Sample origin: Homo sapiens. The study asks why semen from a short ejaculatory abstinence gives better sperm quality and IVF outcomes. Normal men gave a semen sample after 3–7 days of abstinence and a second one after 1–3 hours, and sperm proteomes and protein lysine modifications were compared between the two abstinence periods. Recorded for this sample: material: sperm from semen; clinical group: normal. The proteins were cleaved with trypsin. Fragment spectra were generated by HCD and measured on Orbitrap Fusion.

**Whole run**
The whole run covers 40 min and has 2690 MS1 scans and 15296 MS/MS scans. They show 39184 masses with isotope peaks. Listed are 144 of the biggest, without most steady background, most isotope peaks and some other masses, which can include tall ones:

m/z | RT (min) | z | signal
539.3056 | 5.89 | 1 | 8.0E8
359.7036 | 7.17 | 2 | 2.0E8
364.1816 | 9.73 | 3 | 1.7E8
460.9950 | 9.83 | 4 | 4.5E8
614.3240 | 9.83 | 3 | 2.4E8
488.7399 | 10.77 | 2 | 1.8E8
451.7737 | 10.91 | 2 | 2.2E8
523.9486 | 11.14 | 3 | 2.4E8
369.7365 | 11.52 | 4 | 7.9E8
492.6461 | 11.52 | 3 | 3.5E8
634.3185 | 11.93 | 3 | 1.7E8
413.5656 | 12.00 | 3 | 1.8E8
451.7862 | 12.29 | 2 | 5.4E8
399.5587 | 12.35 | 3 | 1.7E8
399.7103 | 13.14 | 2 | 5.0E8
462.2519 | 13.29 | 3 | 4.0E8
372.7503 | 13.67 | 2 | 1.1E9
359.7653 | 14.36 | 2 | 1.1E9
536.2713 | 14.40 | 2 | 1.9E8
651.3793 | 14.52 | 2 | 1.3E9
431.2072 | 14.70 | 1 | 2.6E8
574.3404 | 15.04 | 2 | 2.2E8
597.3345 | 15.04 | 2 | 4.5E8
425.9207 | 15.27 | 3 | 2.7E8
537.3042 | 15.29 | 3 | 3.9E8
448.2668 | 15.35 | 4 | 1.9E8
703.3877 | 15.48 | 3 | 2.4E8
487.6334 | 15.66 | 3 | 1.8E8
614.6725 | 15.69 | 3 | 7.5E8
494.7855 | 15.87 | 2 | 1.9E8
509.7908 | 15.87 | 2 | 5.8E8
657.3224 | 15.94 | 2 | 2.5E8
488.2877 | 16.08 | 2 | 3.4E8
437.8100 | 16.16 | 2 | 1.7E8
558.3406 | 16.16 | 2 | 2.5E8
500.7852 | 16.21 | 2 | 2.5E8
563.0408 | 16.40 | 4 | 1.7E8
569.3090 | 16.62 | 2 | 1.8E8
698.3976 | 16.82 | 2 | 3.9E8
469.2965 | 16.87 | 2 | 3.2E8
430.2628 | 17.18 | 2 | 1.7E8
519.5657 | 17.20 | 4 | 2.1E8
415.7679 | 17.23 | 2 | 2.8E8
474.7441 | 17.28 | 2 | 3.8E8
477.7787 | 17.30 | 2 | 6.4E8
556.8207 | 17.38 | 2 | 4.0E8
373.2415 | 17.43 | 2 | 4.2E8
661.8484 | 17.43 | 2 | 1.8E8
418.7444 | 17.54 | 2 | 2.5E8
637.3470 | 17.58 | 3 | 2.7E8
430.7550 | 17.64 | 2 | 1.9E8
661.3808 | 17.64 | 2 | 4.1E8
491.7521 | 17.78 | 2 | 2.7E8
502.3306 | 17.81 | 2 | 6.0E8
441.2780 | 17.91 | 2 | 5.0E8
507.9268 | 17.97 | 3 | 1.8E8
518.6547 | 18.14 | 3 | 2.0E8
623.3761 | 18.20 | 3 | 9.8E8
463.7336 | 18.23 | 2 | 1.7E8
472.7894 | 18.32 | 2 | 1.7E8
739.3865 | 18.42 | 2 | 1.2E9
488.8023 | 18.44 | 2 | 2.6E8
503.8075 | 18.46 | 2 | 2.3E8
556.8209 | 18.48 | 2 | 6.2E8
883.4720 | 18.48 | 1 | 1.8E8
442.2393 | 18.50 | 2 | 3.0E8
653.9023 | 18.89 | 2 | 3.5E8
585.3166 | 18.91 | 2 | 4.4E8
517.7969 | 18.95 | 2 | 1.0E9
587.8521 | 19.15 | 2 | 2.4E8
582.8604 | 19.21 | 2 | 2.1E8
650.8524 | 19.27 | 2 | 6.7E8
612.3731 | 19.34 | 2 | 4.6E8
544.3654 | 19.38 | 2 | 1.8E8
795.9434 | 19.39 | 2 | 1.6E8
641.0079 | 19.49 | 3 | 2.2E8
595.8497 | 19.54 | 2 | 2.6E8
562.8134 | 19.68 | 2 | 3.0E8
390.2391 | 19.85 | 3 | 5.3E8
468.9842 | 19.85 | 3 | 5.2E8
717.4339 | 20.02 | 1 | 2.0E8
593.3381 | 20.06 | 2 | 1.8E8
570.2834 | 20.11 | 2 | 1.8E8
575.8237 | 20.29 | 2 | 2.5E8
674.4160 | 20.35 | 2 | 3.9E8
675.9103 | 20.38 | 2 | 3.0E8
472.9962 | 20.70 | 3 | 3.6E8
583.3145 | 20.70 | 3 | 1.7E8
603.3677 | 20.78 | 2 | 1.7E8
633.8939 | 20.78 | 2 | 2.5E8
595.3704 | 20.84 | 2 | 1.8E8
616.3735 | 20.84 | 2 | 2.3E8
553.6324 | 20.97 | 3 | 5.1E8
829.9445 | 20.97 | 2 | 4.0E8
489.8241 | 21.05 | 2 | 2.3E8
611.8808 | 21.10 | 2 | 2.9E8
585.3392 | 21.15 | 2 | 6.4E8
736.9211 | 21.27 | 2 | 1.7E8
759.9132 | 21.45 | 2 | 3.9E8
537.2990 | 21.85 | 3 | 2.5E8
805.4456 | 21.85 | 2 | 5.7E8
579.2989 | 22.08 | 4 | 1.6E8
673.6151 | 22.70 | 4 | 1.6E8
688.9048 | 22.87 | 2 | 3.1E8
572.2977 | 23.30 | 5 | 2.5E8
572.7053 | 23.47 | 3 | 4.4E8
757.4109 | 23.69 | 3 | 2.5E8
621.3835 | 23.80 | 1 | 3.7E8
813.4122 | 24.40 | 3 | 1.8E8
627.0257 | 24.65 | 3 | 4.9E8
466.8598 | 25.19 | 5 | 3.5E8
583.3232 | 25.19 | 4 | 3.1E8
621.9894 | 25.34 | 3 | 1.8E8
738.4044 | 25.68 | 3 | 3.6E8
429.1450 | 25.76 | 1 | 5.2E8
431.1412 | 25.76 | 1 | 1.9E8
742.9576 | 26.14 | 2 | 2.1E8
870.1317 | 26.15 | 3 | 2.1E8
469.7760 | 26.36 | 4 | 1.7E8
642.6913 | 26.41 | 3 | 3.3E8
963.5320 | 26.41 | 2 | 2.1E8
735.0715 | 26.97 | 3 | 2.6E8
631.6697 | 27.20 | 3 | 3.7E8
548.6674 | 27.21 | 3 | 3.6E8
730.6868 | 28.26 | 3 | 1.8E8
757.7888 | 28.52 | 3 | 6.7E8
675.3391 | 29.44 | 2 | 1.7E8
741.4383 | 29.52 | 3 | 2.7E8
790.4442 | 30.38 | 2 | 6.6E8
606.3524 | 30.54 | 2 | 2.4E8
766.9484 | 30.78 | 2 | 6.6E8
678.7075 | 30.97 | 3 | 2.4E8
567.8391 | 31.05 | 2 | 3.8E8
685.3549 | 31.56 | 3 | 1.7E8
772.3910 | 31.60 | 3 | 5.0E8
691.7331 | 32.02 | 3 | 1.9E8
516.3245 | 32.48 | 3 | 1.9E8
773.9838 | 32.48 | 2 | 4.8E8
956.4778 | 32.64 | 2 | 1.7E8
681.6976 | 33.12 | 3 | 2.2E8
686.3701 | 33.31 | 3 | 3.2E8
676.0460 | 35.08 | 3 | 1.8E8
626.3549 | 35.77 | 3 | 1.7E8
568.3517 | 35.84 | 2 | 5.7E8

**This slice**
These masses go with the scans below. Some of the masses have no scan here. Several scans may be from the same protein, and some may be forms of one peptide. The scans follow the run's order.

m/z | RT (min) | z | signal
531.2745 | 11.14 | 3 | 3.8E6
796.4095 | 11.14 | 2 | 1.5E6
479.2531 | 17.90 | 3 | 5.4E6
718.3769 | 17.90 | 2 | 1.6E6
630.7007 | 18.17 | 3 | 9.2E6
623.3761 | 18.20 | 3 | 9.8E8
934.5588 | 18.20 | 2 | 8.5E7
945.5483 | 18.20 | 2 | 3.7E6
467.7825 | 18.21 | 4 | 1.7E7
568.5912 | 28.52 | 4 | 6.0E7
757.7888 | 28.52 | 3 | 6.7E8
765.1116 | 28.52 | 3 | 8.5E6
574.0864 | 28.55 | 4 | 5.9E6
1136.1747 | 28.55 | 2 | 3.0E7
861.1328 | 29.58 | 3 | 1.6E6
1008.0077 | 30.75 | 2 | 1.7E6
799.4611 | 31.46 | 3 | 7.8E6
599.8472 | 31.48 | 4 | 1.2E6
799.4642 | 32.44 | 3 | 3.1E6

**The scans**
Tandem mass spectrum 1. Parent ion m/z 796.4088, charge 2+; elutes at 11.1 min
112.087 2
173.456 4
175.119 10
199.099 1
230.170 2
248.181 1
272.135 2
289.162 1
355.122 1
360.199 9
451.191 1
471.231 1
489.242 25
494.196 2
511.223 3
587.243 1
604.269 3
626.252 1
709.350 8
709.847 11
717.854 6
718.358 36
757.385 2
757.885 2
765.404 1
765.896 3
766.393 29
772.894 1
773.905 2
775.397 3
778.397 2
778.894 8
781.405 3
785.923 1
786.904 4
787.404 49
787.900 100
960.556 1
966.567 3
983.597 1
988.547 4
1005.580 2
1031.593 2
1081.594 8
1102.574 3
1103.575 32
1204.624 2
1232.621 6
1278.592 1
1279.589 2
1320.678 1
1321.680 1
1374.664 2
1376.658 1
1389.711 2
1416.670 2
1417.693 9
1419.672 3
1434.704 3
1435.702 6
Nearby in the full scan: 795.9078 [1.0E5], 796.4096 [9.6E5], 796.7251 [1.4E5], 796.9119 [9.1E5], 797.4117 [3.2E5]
Matched peaks: y1 +R at 175.119 | y2 +N at 289.162 | y3 +A at 360.199 | y4 +E at 489.242 | y5 +D at 604.269 | b4 at 988.547 | b5 +D at 1103.575 | b6 +E at 1232.621 | b8 +AN at 1417.693 | b8++ at 709.350 | y2-NH3 at 272.135 | y4-H2O at 471.231 | y5-NH3 at 587.243 | a4 at 960.556 | a6 at 1204.624 | a8 at 1389.711 | p-H2O++ at 787.404 | p-NH3++ at 787.900 | imm(R-NH3) at 112.087 | tag ion at 230.170 | b8++ M+1 at 709.847
Putative peptide: [TMT6plex]-YK[TMT6plex]SEDEANR, carrying a sodium ion in place of a proton (+21.982 Da) at an undetermined site - fairly high, 90%
From: Heat shock-related 70 kDa protein 2 (HSPA2, P54652)

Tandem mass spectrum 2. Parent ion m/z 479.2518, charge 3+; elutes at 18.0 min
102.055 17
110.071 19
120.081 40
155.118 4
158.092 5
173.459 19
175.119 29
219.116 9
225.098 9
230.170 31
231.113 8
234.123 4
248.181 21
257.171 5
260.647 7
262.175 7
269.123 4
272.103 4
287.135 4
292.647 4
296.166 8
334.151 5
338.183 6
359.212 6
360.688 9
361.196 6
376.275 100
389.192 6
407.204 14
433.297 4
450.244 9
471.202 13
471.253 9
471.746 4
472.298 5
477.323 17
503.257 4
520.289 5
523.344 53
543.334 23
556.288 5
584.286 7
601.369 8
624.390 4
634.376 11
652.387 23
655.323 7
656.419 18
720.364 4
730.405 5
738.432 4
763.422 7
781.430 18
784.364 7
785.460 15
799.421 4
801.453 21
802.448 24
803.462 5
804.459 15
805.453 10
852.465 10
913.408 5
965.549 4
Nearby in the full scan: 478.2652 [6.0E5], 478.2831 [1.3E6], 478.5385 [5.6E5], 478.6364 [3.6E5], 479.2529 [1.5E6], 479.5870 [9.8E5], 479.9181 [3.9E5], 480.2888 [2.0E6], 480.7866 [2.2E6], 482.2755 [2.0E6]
Matched peaks: y1 +K[TMT6plex] at 376.275 | y2 +F at 523.344 | y2++ at 262.175 | y3 +E at 652.387 | y4 +E at 781.430 | y5 +A at 852.465 | y6 +L at 965.549 | b4 at 471.202 | b5 +L at 584.286 | b5++ at 292.647 | b6 +A at 655.323 | b7 +E at 784.364 | b8 +E at 913.408 | y3-H2O at 634.376 | y4-H2O at 763.422 | b4-CH4SO at 407.204 | b5-CH4SO at 520.289 | b7-CH4SO at 720.364 | a2 at 219.116 | a5 at 556.288 | int(SH) at 225.098 | int(SHL) at 338.183 | imm(E) at 102.055 | imm(H) at 110.071 | imm(F) at 120.081 | tag ion at 230.170
Putative peptide: M[Oxidation]VSHLAEEFK[TMT6plex] - high, 98%
From: Heat shock-related 70 kDa protein 2 (HSPA2, P54652)

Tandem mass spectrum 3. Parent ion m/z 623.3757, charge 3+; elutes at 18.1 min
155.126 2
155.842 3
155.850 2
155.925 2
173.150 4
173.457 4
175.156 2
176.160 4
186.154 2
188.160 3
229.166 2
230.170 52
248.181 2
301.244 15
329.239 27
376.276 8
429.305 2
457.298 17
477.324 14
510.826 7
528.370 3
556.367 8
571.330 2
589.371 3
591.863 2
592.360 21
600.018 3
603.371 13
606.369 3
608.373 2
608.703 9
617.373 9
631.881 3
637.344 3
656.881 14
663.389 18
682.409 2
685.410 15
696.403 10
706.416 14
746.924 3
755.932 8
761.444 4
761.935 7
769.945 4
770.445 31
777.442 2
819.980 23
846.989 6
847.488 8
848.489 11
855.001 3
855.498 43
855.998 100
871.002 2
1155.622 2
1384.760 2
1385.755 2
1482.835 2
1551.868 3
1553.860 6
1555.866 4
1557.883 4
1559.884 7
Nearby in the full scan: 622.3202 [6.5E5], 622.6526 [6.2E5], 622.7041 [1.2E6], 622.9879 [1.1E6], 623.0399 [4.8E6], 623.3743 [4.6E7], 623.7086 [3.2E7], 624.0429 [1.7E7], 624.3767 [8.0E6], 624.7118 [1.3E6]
Matched peaks: y1 +K[TMT6plex] at 376.276 | y2 +T at 477.324 | y3 +E at 606.369 | y4 +G at 663.389 | y5++ +K[TMT6plex] at 510.826 | y6++ +Y at 592.360 | y7++ +E at 656.881 | y8++ +V at 706.416 | y9++ +Q at 770.445 | b1 +[TMT6plex]-V at 329.239 | b2 +Q at 457.298 | b3 +V at 556.367 | b4 +E at 685.410 | b6++ +YK[TMT6plex] at 603.371 | b7++ +G at 631.881 | b8++ +E at 696.403 | b9++ +T at 746.924 | y9-H2O++ at 761.444 | y9-NH3++ at 761.935 | a1 at 301.244 | a2 at 429.305 | a3 at 528.370 | p-H2O+++ at 617.373 | tag ion at 230.170
Putative peptide: [TMT6plex]-VQVEYK[TMT6plex]GETK[TMT6plex] - high, 99%
From: Heat shock-related 70 kDa protein 2 (HSPA2, P54652) (or a close relative)

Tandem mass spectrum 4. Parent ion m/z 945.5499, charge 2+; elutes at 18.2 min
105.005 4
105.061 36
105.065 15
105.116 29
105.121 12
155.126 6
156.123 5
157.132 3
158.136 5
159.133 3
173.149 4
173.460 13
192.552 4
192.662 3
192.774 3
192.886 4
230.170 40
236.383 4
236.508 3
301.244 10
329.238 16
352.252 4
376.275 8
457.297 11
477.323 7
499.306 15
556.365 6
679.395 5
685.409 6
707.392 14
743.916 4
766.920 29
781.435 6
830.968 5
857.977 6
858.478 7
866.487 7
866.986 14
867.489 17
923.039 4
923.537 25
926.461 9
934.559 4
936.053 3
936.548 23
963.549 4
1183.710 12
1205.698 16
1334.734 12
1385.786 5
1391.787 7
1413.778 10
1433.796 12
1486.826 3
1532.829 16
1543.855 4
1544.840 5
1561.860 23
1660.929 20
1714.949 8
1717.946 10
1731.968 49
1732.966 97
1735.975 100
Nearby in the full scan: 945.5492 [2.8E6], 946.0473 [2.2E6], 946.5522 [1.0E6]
Against scan 3, this peptide measures about 21.98 Da heavier. Recurring here: scan 3's b1, b2, b3, y1 and y2. Moved by the same mass, divided by the ion's charge: scan 3's b4 to 707.392, y9++ to 781.435.
Matched peaks: y1 +K[TMT6plex] at 376.275 | y2 +T at 477.323 | y6 at 1183.710 | y7 +E[Cation:Na] at 1334.734 | y8 +V at 1433.796 | y9 +Q at 1561.860 | y9++ at 781.435 | b1 +[TMT6plex]-V at 329.238 | b2 +Q at 457.297 | b3 +V at 556.365 | b4 +E[Cation:Na] at 707.392 | b8 at 1413.778 | y9-H2O at 1543.855 | y9-NH3 at 1544.840 | a1 at 301.244 | a4 at 679.395 | a8 at 1385.786 | p-H2O++ at 936.548 | tag ion at 230.170
Putative peptide: [TMT6plex]-VQVEYK[TMT6plex]GETK[TMT6plex], carrying a sodium ion in place of a proton (+21.982 Da) at an undetermined site - fairly high, 90%
From: Heat shock-related 70 kDa protein 2 (HSPA2, P54652) (or a close relative)

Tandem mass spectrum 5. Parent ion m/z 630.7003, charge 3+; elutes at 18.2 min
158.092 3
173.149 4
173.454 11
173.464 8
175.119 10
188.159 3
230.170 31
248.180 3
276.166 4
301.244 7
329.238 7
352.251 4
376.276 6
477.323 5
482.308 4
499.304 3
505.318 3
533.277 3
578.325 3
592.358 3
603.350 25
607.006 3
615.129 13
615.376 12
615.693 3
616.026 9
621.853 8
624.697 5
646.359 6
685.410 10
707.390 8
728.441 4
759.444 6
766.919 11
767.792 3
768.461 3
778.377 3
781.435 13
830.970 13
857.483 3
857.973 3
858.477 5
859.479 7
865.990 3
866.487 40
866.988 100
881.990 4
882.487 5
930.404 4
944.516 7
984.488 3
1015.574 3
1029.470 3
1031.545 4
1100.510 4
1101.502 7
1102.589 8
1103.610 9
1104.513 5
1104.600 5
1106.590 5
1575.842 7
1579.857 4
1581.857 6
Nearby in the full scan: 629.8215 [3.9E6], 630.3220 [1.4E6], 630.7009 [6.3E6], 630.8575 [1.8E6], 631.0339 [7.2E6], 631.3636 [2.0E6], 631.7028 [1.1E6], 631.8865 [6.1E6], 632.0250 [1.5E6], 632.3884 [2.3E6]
Matched peaks: y1 +K[TMT6plex] at 376.276 | y2 +T at 477.323 | y6++ at 592.358 | y9++ +QVE[Cation:Na] at 781.435 | b1 +[TMT6plex]-V at 329.238 | b4 +QVE[Cation:Na] at 707.390 | y4-NH3 at 646.359 | a1 at 301.244 | p-H2O+++ at 624.697 | tag ion at 230.170
Putative peptide: [TMT6plex]-VQVEYK[TMT6plex]GETK[TMT6plex], carrying a sodium ion in place of a proton (+21.982 Da) at an undetermined site - low, 40%
From: Heat shock-related 70 kDa protein 2 (HSPA2, P54652) (or a close relative), if the peptide is right

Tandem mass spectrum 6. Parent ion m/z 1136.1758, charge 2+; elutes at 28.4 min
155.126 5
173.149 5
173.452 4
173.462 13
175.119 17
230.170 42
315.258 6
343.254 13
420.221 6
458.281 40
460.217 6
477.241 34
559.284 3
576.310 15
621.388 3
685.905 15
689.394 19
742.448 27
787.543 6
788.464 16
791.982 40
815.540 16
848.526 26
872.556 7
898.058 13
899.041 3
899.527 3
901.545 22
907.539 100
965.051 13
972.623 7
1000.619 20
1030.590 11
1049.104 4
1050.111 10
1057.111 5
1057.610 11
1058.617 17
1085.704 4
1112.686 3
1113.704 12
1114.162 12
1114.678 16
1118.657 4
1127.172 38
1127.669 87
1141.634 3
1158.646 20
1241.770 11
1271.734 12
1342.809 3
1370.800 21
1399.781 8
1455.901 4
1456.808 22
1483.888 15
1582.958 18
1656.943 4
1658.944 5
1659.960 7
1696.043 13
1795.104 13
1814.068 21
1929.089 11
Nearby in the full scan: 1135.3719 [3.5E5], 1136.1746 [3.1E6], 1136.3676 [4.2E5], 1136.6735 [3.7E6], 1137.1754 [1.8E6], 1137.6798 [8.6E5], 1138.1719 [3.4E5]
Matched peaks: y1 +R at 175.119 | y4 +GST at 420.221 | y5 +G at 477.241 | y6 +V at 576.310 | y7 +L at 689.394 | y8 +V at 788.464 | y9 +I at 901.545 | y10 +E at 1030.590 | y11 +Q at 1158.646 | y12 +I at 1271.734 | y13 +Q at 1399.781 | y14 +G at 1456.808 | y15 +K[TMT6plex] at 1814.068 | y15++ at 907.539 | y16 +D at 1929.089 | y16++ at 965.051 | b1 +[TMT6plex]-L at 343.254 | b2 +D at 458.281 | b3 +K[TMT6plex] at 815.540 | b4 +G at 872.556 | b5 +Q at 1000.619 | b6 +I at 1113.704 | b7 +Q at 1241.770 | b8 +E at 1370.800 | b8++ at 685.905 | b9 +I at 1483.888 | b9++ at 742.448 | b10 +V at 1582.958 | b10++ at 791.982 | b11 +L at 1696.043 | b11++ at 848.526 | b12 +V at 1795.104 | b12++ at 898.058 | y5-NH3 at 460.217 | y6-NH3 at 559.284 | a1 at 315.258 | a3 at 787.543 | a5 at 972.623 | a6 at 1085.704 | a8 at 1342.809 | a9 at 1455.901 | p-H2O++ at 1127.172 | p-NH3++ at 1127.669 | tag ion at 230.170
Putative peptide: [TMT6plex]-LDK[TMT6plex]GQIQEIVLVGGSTR - high, 99%
From: Heat shock-related 70 kDa protein 2 (HSPA2, P54652)

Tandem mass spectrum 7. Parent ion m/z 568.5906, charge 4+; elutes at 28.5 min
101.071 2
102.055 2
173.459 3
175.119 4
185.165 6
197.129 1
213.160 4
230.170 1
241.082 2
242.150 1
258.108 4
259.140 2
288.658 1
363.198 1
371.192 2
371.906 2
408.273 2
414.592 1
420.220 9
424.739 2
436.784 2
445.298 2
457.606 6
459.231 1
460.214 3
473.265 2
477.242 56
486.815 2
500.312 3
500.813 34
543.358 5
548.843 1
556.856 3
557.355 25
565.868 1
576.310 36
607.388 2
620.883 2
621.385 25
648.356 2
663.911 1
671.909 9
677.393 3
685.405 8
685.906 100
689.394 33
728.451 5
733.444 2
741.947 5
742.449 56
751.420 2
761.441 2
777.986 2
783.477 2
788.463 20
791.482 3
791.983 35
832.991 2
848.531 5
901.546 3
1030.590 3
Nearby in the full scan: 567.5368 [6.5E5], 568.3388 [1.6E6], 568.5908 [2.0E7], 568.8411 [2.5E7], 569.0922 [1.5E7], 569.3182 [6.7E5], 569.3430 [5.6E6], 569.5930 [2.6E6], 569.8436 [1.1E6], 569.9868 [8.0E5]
Same neutral mass as scan 6, at another charge and at about the same time. Recurring here: that scan's y1, y4, y5, y6, y7, y8, y9 and y10.
Matched peaks: y1 +R at 175.119 | y3 +ST at 363.198 | y4 +G at 420.220 | y5 +G at 477.242 | y6 +V at 576.310 | y6++ at 288.658 | y7 +L at 689.394 | y8 +V at 788.463 | y9 +I at 901.546 | y10 +E at 1030.590 | b3++ +[TMT6plex]-LDK[TMT6plex] at 408.273 | b4++ +G at 436.784 | b5++ +Q at 500.813 | b6++ +I at 557.355 | b7++ +Q at 621.385 | b8++ +E at 685.906 | b9++ +I at 742.449 | b10++ +V at 791.983 | b11++ +L at 848.531 | y2-NH3 at 259.140 | y5-H2O at 459.231 | y5-NH3 at 460.214 | b6-NH3++ at 548.843 | b8-NH3++ at 677.393 | b9-H2O++ at 733.444 | b10-NH3++ at 783.477 | int(IV-CO) at 185.165 | int(IV) at 213.160 | int(QI) at 242.150 | int(QE) at 258.108 | int(IQE) at 371.192 | imm(Q) at 101.071 | imm(E) at 102.055 | tag ion at 230.170
Putative peptide: [TMT6plex]-LDK[TMT6plex]GQIQEIVLVGGSTR - high, 99%
From: Heat shock-related 70 kDa protein 2 (HSPA2, P54652)

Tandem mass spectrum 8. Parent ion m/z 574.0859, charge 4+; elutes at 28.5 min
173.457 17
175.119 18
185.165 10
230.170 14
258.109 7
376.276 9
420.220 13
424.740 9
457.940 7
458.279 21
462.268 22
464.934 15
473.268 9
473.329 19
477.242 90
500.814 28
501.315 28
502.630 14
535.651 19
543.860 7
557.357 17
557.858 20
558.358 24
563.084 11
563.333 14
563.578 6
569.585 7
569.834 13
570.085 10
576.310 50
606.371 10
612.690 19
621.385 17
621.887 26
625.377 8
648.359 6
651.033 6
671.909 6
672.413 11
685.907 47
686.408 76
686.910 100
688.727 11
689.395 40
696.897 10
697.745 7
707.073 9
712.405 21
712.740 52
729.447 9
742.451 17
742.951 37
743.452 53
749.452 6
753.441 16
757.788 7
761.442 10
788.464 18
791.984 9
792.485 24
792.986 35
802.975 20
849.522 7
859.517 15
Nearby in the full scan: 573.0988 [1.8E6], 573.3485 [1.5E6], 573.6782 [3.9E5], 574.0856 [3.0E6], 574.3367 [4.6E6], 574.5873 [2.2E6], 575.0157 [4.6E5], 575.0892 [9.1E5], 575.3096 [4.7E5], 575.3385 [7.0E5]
Compared with scan 6, the neutral mass is about 21.98 Da heavier. Recurring here: that scan's b2, y1, y4, y5, y6, y7 and y8. Shifted by that mass, divided by the ion's charge: that scan's b8++ to 696.897, b9++ to 753.441, b10++ to 802.975, b11++ to 859.517.
Matched peaks: y1 +R at 175.119 | y4 +GST at 420.220 | y5 +G at 477.242 | y6 +V at 576.310 | y7 +L at 689.395 | y8 +V at 788.464 | y15+++ at 612.690 | y16+++ +D at 651.033 | b2 +[TMT6plex]-LD at 458.279 | b5++ +K[TMT6plex]GQ at 500.814 | b6++ +I at 557.357 | b7++ +Q at 621.385 | b8++ +E[Cation:Na] at 696.897 | b9++ +I at 753.441 | b10++ +V at 802.975 | b11++ +L at 859.517 | p-H2O++++ at 569.585 | p-NH3++++ at 569.834 | tag ion at 230.170 | b5++ M+1 at 501.315 | b6++ M+1 at 557.858 | b6++ M+2 at 558.358 | p-NH3++++ M+1 at 570.085 | b7++ M+1 at 621.887
Putative peptide: [TMT6plex]-LDK[TMT6plex]GQIQEIVLVGGSTR and a sodium ion in place of a proton (+21.982 Da), position not fixed by the fragments - fairly high, 90%
From: Heat shock-related 70 kDa protein 2 (HSPA2, P54652)

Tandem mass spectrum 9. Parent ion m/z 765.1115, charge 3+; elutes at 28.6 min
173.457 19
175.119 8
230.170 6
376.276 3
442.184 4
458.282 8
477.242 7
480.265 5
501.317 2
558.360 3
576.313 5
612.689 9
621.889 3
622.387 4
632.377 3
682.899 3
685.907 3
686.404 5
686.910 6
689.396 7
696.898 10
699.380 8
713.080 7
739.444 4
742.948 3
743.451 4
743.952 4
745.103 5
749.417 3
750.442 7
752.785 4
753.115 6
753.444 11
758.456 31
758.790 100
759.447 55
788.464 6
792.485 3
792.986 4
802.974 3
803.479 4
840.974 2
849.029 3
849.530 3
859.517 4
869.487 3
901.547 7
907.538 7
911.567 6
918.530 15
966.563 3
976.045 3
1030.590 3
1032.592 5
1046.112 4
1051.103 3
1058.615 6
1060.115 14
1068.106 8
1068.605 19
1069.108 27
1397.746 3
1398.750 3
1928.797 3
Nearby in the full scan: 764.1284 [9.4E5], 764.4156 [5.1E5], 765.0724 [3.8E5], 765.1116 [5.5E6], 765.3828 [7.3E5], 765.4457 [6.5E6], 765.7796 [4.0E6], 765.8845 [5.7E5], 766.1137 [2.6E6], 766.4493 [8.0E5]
The same neutral mass and time as scan 8, whose b9++, b10++, b11++, y5, y6, y7, y8 and y15+++ recur. So this is probably the same peptide, although on its own this scan gives no match.
Matched peaks: none made
Putative peptide: unknown

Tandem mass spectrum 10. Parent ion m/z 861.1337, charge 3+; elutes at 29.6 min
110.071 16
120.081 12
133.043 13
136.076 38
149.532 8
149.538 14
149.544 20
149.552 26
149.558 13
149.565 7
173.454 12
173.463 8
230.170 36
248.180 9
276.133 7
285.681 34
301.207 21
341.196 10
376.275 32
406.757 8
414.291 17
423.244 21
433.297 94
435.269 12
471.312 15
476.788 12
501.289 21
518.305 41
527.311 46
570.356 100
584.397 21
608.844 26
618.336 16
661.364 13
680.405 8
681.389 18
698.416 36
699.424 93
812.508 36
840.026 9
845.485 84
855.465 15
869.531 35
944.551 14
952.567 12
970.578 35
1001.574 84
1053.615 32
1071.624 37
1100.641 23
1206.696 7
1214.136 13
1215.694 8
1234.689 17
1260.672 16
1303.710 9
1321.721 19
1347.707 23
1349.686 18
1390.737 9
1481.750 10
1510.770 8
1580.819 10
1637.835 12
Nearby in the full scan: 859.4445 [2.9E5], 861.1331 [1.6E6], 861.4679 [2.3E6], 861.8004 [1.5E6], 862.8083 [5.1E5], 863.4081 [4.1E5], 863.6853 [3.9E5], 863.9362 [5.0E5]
Matched peaks: y1 +K[TMT6plex] at 376.275 | y2 +G at 433.297 | y3 +H at 570.356 | y3++ at 285.681 | y4 +Q at 698.416 | y5 +F at 845.485 | y5++ at 423.244 | y6 +V at 944.551 | y7 +G at 1001.574 | y7++ at 501.289 | y8 +V at 1100.641 | y9 +C[Carbamidomethyl] at 1260.672 | y10 +S at 1347.707 | y11 +Y at 1510.770 | b1 +[TMT6plex]-A at 301.207 | b2 +I at 414.291 | b3 +G at 471.312 | b4 +I at 584.397 | b5 +D at 699.424 | b6 +L at 812.508 | b7 +G at 869.531 | b8 +T at 970.578 | b9 +T at 1071.624 | b10 +Y at 1234.689 | b11 +S at 1321.721 | b12 +C[Carbamidomethyl] at 1481.750 | b13 +V at 1580.819 | b14 +G at 1637.835 | y4-H2O at 680.405 | y4-NH3 at 681.389 | y4-NH3++ at 341.196 | b8-H2O at 952.567 | b9-H2O at 1053.615 | b11-H2O at 1303.710 | a10 at 1206.696 | p-NH3+++ at 855.465 | int(FQ) at 276.133 | imm(H) at 110.071 | imm(F) at 120.081 | imm(C(cam)) at 133.043 | imm(Y) at 136.076 | tag ion at 230.170
Putative peptide: [TMT6plex]-AIGIDLGTTYSC[Carbamidomethyl]VGVFQHGK[TMT6plex] - high, 99%
From: Heat shock-related 70 kDa protein 2 (HSPA2, P54652) (or a close relative)

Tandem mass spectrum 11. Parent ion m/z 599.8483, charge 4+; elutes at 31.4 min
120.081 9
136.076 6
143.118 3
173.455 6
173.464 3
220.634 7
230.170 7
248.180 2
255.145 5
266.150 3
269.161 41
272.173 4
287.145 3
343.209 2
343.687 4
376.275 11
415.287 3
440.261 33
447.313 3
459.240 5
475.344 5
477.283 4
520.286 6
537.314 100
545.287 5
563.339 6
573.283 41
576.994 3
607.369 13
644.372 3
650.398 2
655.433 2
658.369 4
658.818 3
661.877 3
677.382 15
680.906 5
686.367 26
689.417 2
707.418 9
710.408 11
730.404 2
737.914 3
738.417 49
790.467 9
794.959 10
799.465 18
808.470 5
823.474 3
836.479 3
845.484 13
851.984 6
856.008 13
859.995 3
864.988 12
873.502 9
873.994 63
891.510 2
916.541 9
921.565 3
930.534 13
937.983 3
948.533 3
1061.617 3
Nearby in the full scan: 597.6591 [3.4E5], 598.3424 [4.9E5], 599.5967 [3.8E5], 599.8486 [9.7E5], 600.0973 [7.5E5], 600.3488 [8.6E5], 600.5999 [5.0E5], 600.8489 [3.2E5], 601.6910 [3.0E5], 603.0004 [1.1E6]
Matched peaks: y2 +PR at 272.173 | y3 +A at 343.209 | y4 +P at 440.261 | y4++ at 220.634 | y5 +P at 537.314 | y5++ at 269.161 | y6 +I at 650.398 | y7 +G at 707.418 | y8 +T at 808.470 | y14++ at 856.008 | b2 +[TMT6plex]-DN at 459.240 | b3 +N at 573.283 | b4 +L at 686.367 | b7++ +LGK[TMT6plex] at 607.369 | b8++ +F at 680.906 | b9++ +D at 738.417 | b10++ +L at 794.959 | b11++ +T at 845.484 | b12++ +G at 873.994 | b13++ +I at 930.534 | y2-NH3 at 255.145 | y5-NH3 at 520.286 | b11-H2O++ at 836.479 | b12-H2O++ at 864.988 | a3 at 545.287 | a4 at 658.369 | p+++ at 799.465 | int(PPA) at 266.150 | int(GK[TMT6plex]) at 415.287 | int(GK[TMT6plex]FD) at 677.382 | imm(F) at 120.081 | tag ion at 230.170
Putative peptide: [TMT6plex]-DNNLLGK[TMT6plex]FDLTGIPPAPR - high, 99%
From: Heat shock-related 70 kDa protein 2 (HSPA2, P54652)

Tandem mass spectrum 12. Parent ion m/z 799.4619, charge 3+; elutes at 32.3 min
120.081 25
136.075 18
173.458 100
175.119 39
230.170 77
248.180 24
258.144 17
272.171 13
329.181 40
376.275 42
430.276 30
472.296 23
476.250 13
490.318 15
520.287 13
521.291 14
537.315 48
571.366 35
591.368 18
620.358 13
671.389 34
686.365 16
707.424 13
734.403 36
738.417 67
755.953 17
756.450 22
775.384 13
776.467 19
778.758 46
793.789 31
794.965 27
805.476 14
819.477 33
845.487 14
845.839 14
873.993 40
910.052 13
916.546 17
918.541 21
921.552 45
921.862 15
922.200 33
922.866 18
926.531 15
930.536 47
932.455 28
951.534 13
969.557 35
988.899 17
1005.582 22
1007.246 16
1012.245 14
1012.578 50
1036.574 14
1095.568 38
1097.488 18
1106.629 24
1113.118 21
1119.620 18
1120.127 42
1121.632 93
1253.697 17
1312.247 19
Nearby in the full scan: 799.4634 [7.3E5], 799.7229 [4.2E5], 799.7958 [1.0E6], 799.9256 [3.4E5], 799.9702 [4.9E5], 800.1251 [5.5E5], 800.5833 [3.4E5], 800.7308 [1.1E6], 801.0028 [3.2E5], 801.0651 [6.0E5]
The same neutral mass as scan 11, at another charge. Shared peaks include that scan's b9++, b10++, b11++, b12++, b13++, y2, y5 and y7.
Matched peaks: y1 +R at 175.119 | y2 +P at 272.171 | y5 +PPA at 537.315 | y7 +GI at 707.424 | y9 +LT at 921.552 | y10 +D at 1036.574 | y16++ at 969.557 | b4 at 686.365 | b9++ at 738.417 | b10++ +L at 794.965 | b11++ +T at 845.487 | b12++ +G at 873.993 | b13++ +I at 930.536 | y5-NH3 at 520.287 | p-NH3+++ at 793.789 | int(K[TMT6plex]FD) at 620.358 | imm(F) at 120.081 | tag ion at 230.170
Putative peptide: [TMT6plex]-DNNLLGK[TMT6plex]FDLTGIPPAPR - high, 99%
From: Heat shock-related 70 kDa protein 2 (HSPA2, P54652)

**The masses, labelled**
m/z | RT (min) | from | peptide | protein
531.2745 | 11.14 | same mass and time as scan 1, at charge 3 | [TMT6plex]-YK[TMT6plex]SEDEANR, carrying a sodium ion in place of a proton (+21.982 Da) at an undetermined site | HSPA2
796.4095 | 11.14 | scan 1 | [TMT6plex]-YK[TMT6plex]SEDEANR plus a sodium ion in place of a proton (+21.982 Da), site not determined | HSPA2
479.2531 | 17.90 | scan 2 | M[Oxidation]VSHLAEEFK[TMT6plex] | HSPA2
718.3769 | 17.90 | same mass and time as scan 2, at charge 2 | M[Oxidation]VSHLAEEFK[TMT6plex] | HSPA2
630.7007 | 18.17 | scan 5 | [TMT6plex]-VQVEYK[TMT6plex]GETK[TMT6plex] + a sodium ion in place of a proton (+21.982 Da) (site open) (only a guess) | HSPA2 (or a close relative), if the peptide is right
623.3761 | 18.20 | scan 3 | [TMT6plex]-VQVEYK[TMT6plex]GETK[TMT6plex] | HSPA2 (or a close relative)
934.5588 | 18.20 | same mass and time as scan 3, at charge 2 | [TMT6plex]-VQVEYK[TMT6plex]GETK[TMT6plex] | HSPA2 (or a close relative)
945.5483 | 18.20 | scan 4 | [TMT6plex]-VQVEYK[TMT6plex]GETK[TMT6plex] plus a sodium ion in place of a proton (+21.982 Da), site not determined | HSPA2 (or a close relative)
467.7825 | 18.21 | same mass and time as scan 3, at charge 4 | [TMT6plex]-VQVEYK[TMT6plex]GETK[TMT6plex] | HSPA2 (or a close relative)
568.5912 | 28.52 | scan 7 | [TMT6plex]-LDK[TMT6plex]GQIQEIVLVGGSTR | HSPA2
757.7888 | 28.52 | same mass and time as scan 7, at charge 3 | [TMT6plex]-LDK[TMT6plex]GQIQEIVLVGGSTR | HSPA2
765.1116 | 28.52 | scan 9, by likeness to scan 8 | [TMT6plex]-LDK[TMT6plex]GQIQEIVLVGGSTR with a sodium ion in place of a proton (+21.982 Da) (unlocalised) | HSPA2
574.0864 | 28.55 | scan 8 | [TMT6plex]-LDK[TMT6plex]GQIQEIVLVGGSTR with a sodium ion in place of a proton (+21.982 Da); the site is not settled | HSPA2
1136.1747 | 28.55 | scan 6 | [TMT6plex]-LDK[TMT6plex]GQIQEIVLVGGSTR | HSPA2
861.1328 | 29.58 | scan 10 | [TMT6plex]-AIGIDLGTTYSC[Carbamidomethyl]VGVFQHGK[TMT6plex] | HSPA2 (or a close relative)
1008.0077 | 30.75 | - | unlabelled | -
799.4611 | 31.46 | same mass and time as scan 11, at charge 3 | [TMT6plex]-DNNLLGK[TMT6plex]FDLTGIPPAPR | HSPA2
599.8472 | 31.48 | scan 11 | [TMT6plex]-DNNLLGK[TMT6plex]FDLTGIPPAPR | HSPA2
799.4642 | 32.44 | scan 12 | [TMT6plex]-DNNLLGK[TMT6plex]FDLTGIPPAPR | HSPA2

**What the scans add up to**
- Scans 1, 2, 3, 4, 6, 7, 8, 10, 11 and 12: 6 peptides of Heat shock-related 70 kDa protein 2 (HSPA2, P54652). These scans cover residues 7-26, 104-113, 240-249, 329-345, 455-472 and 528-536 of its 639 residues. 2 of the peptides could also come from a close relative. Scan 5 may belong here too.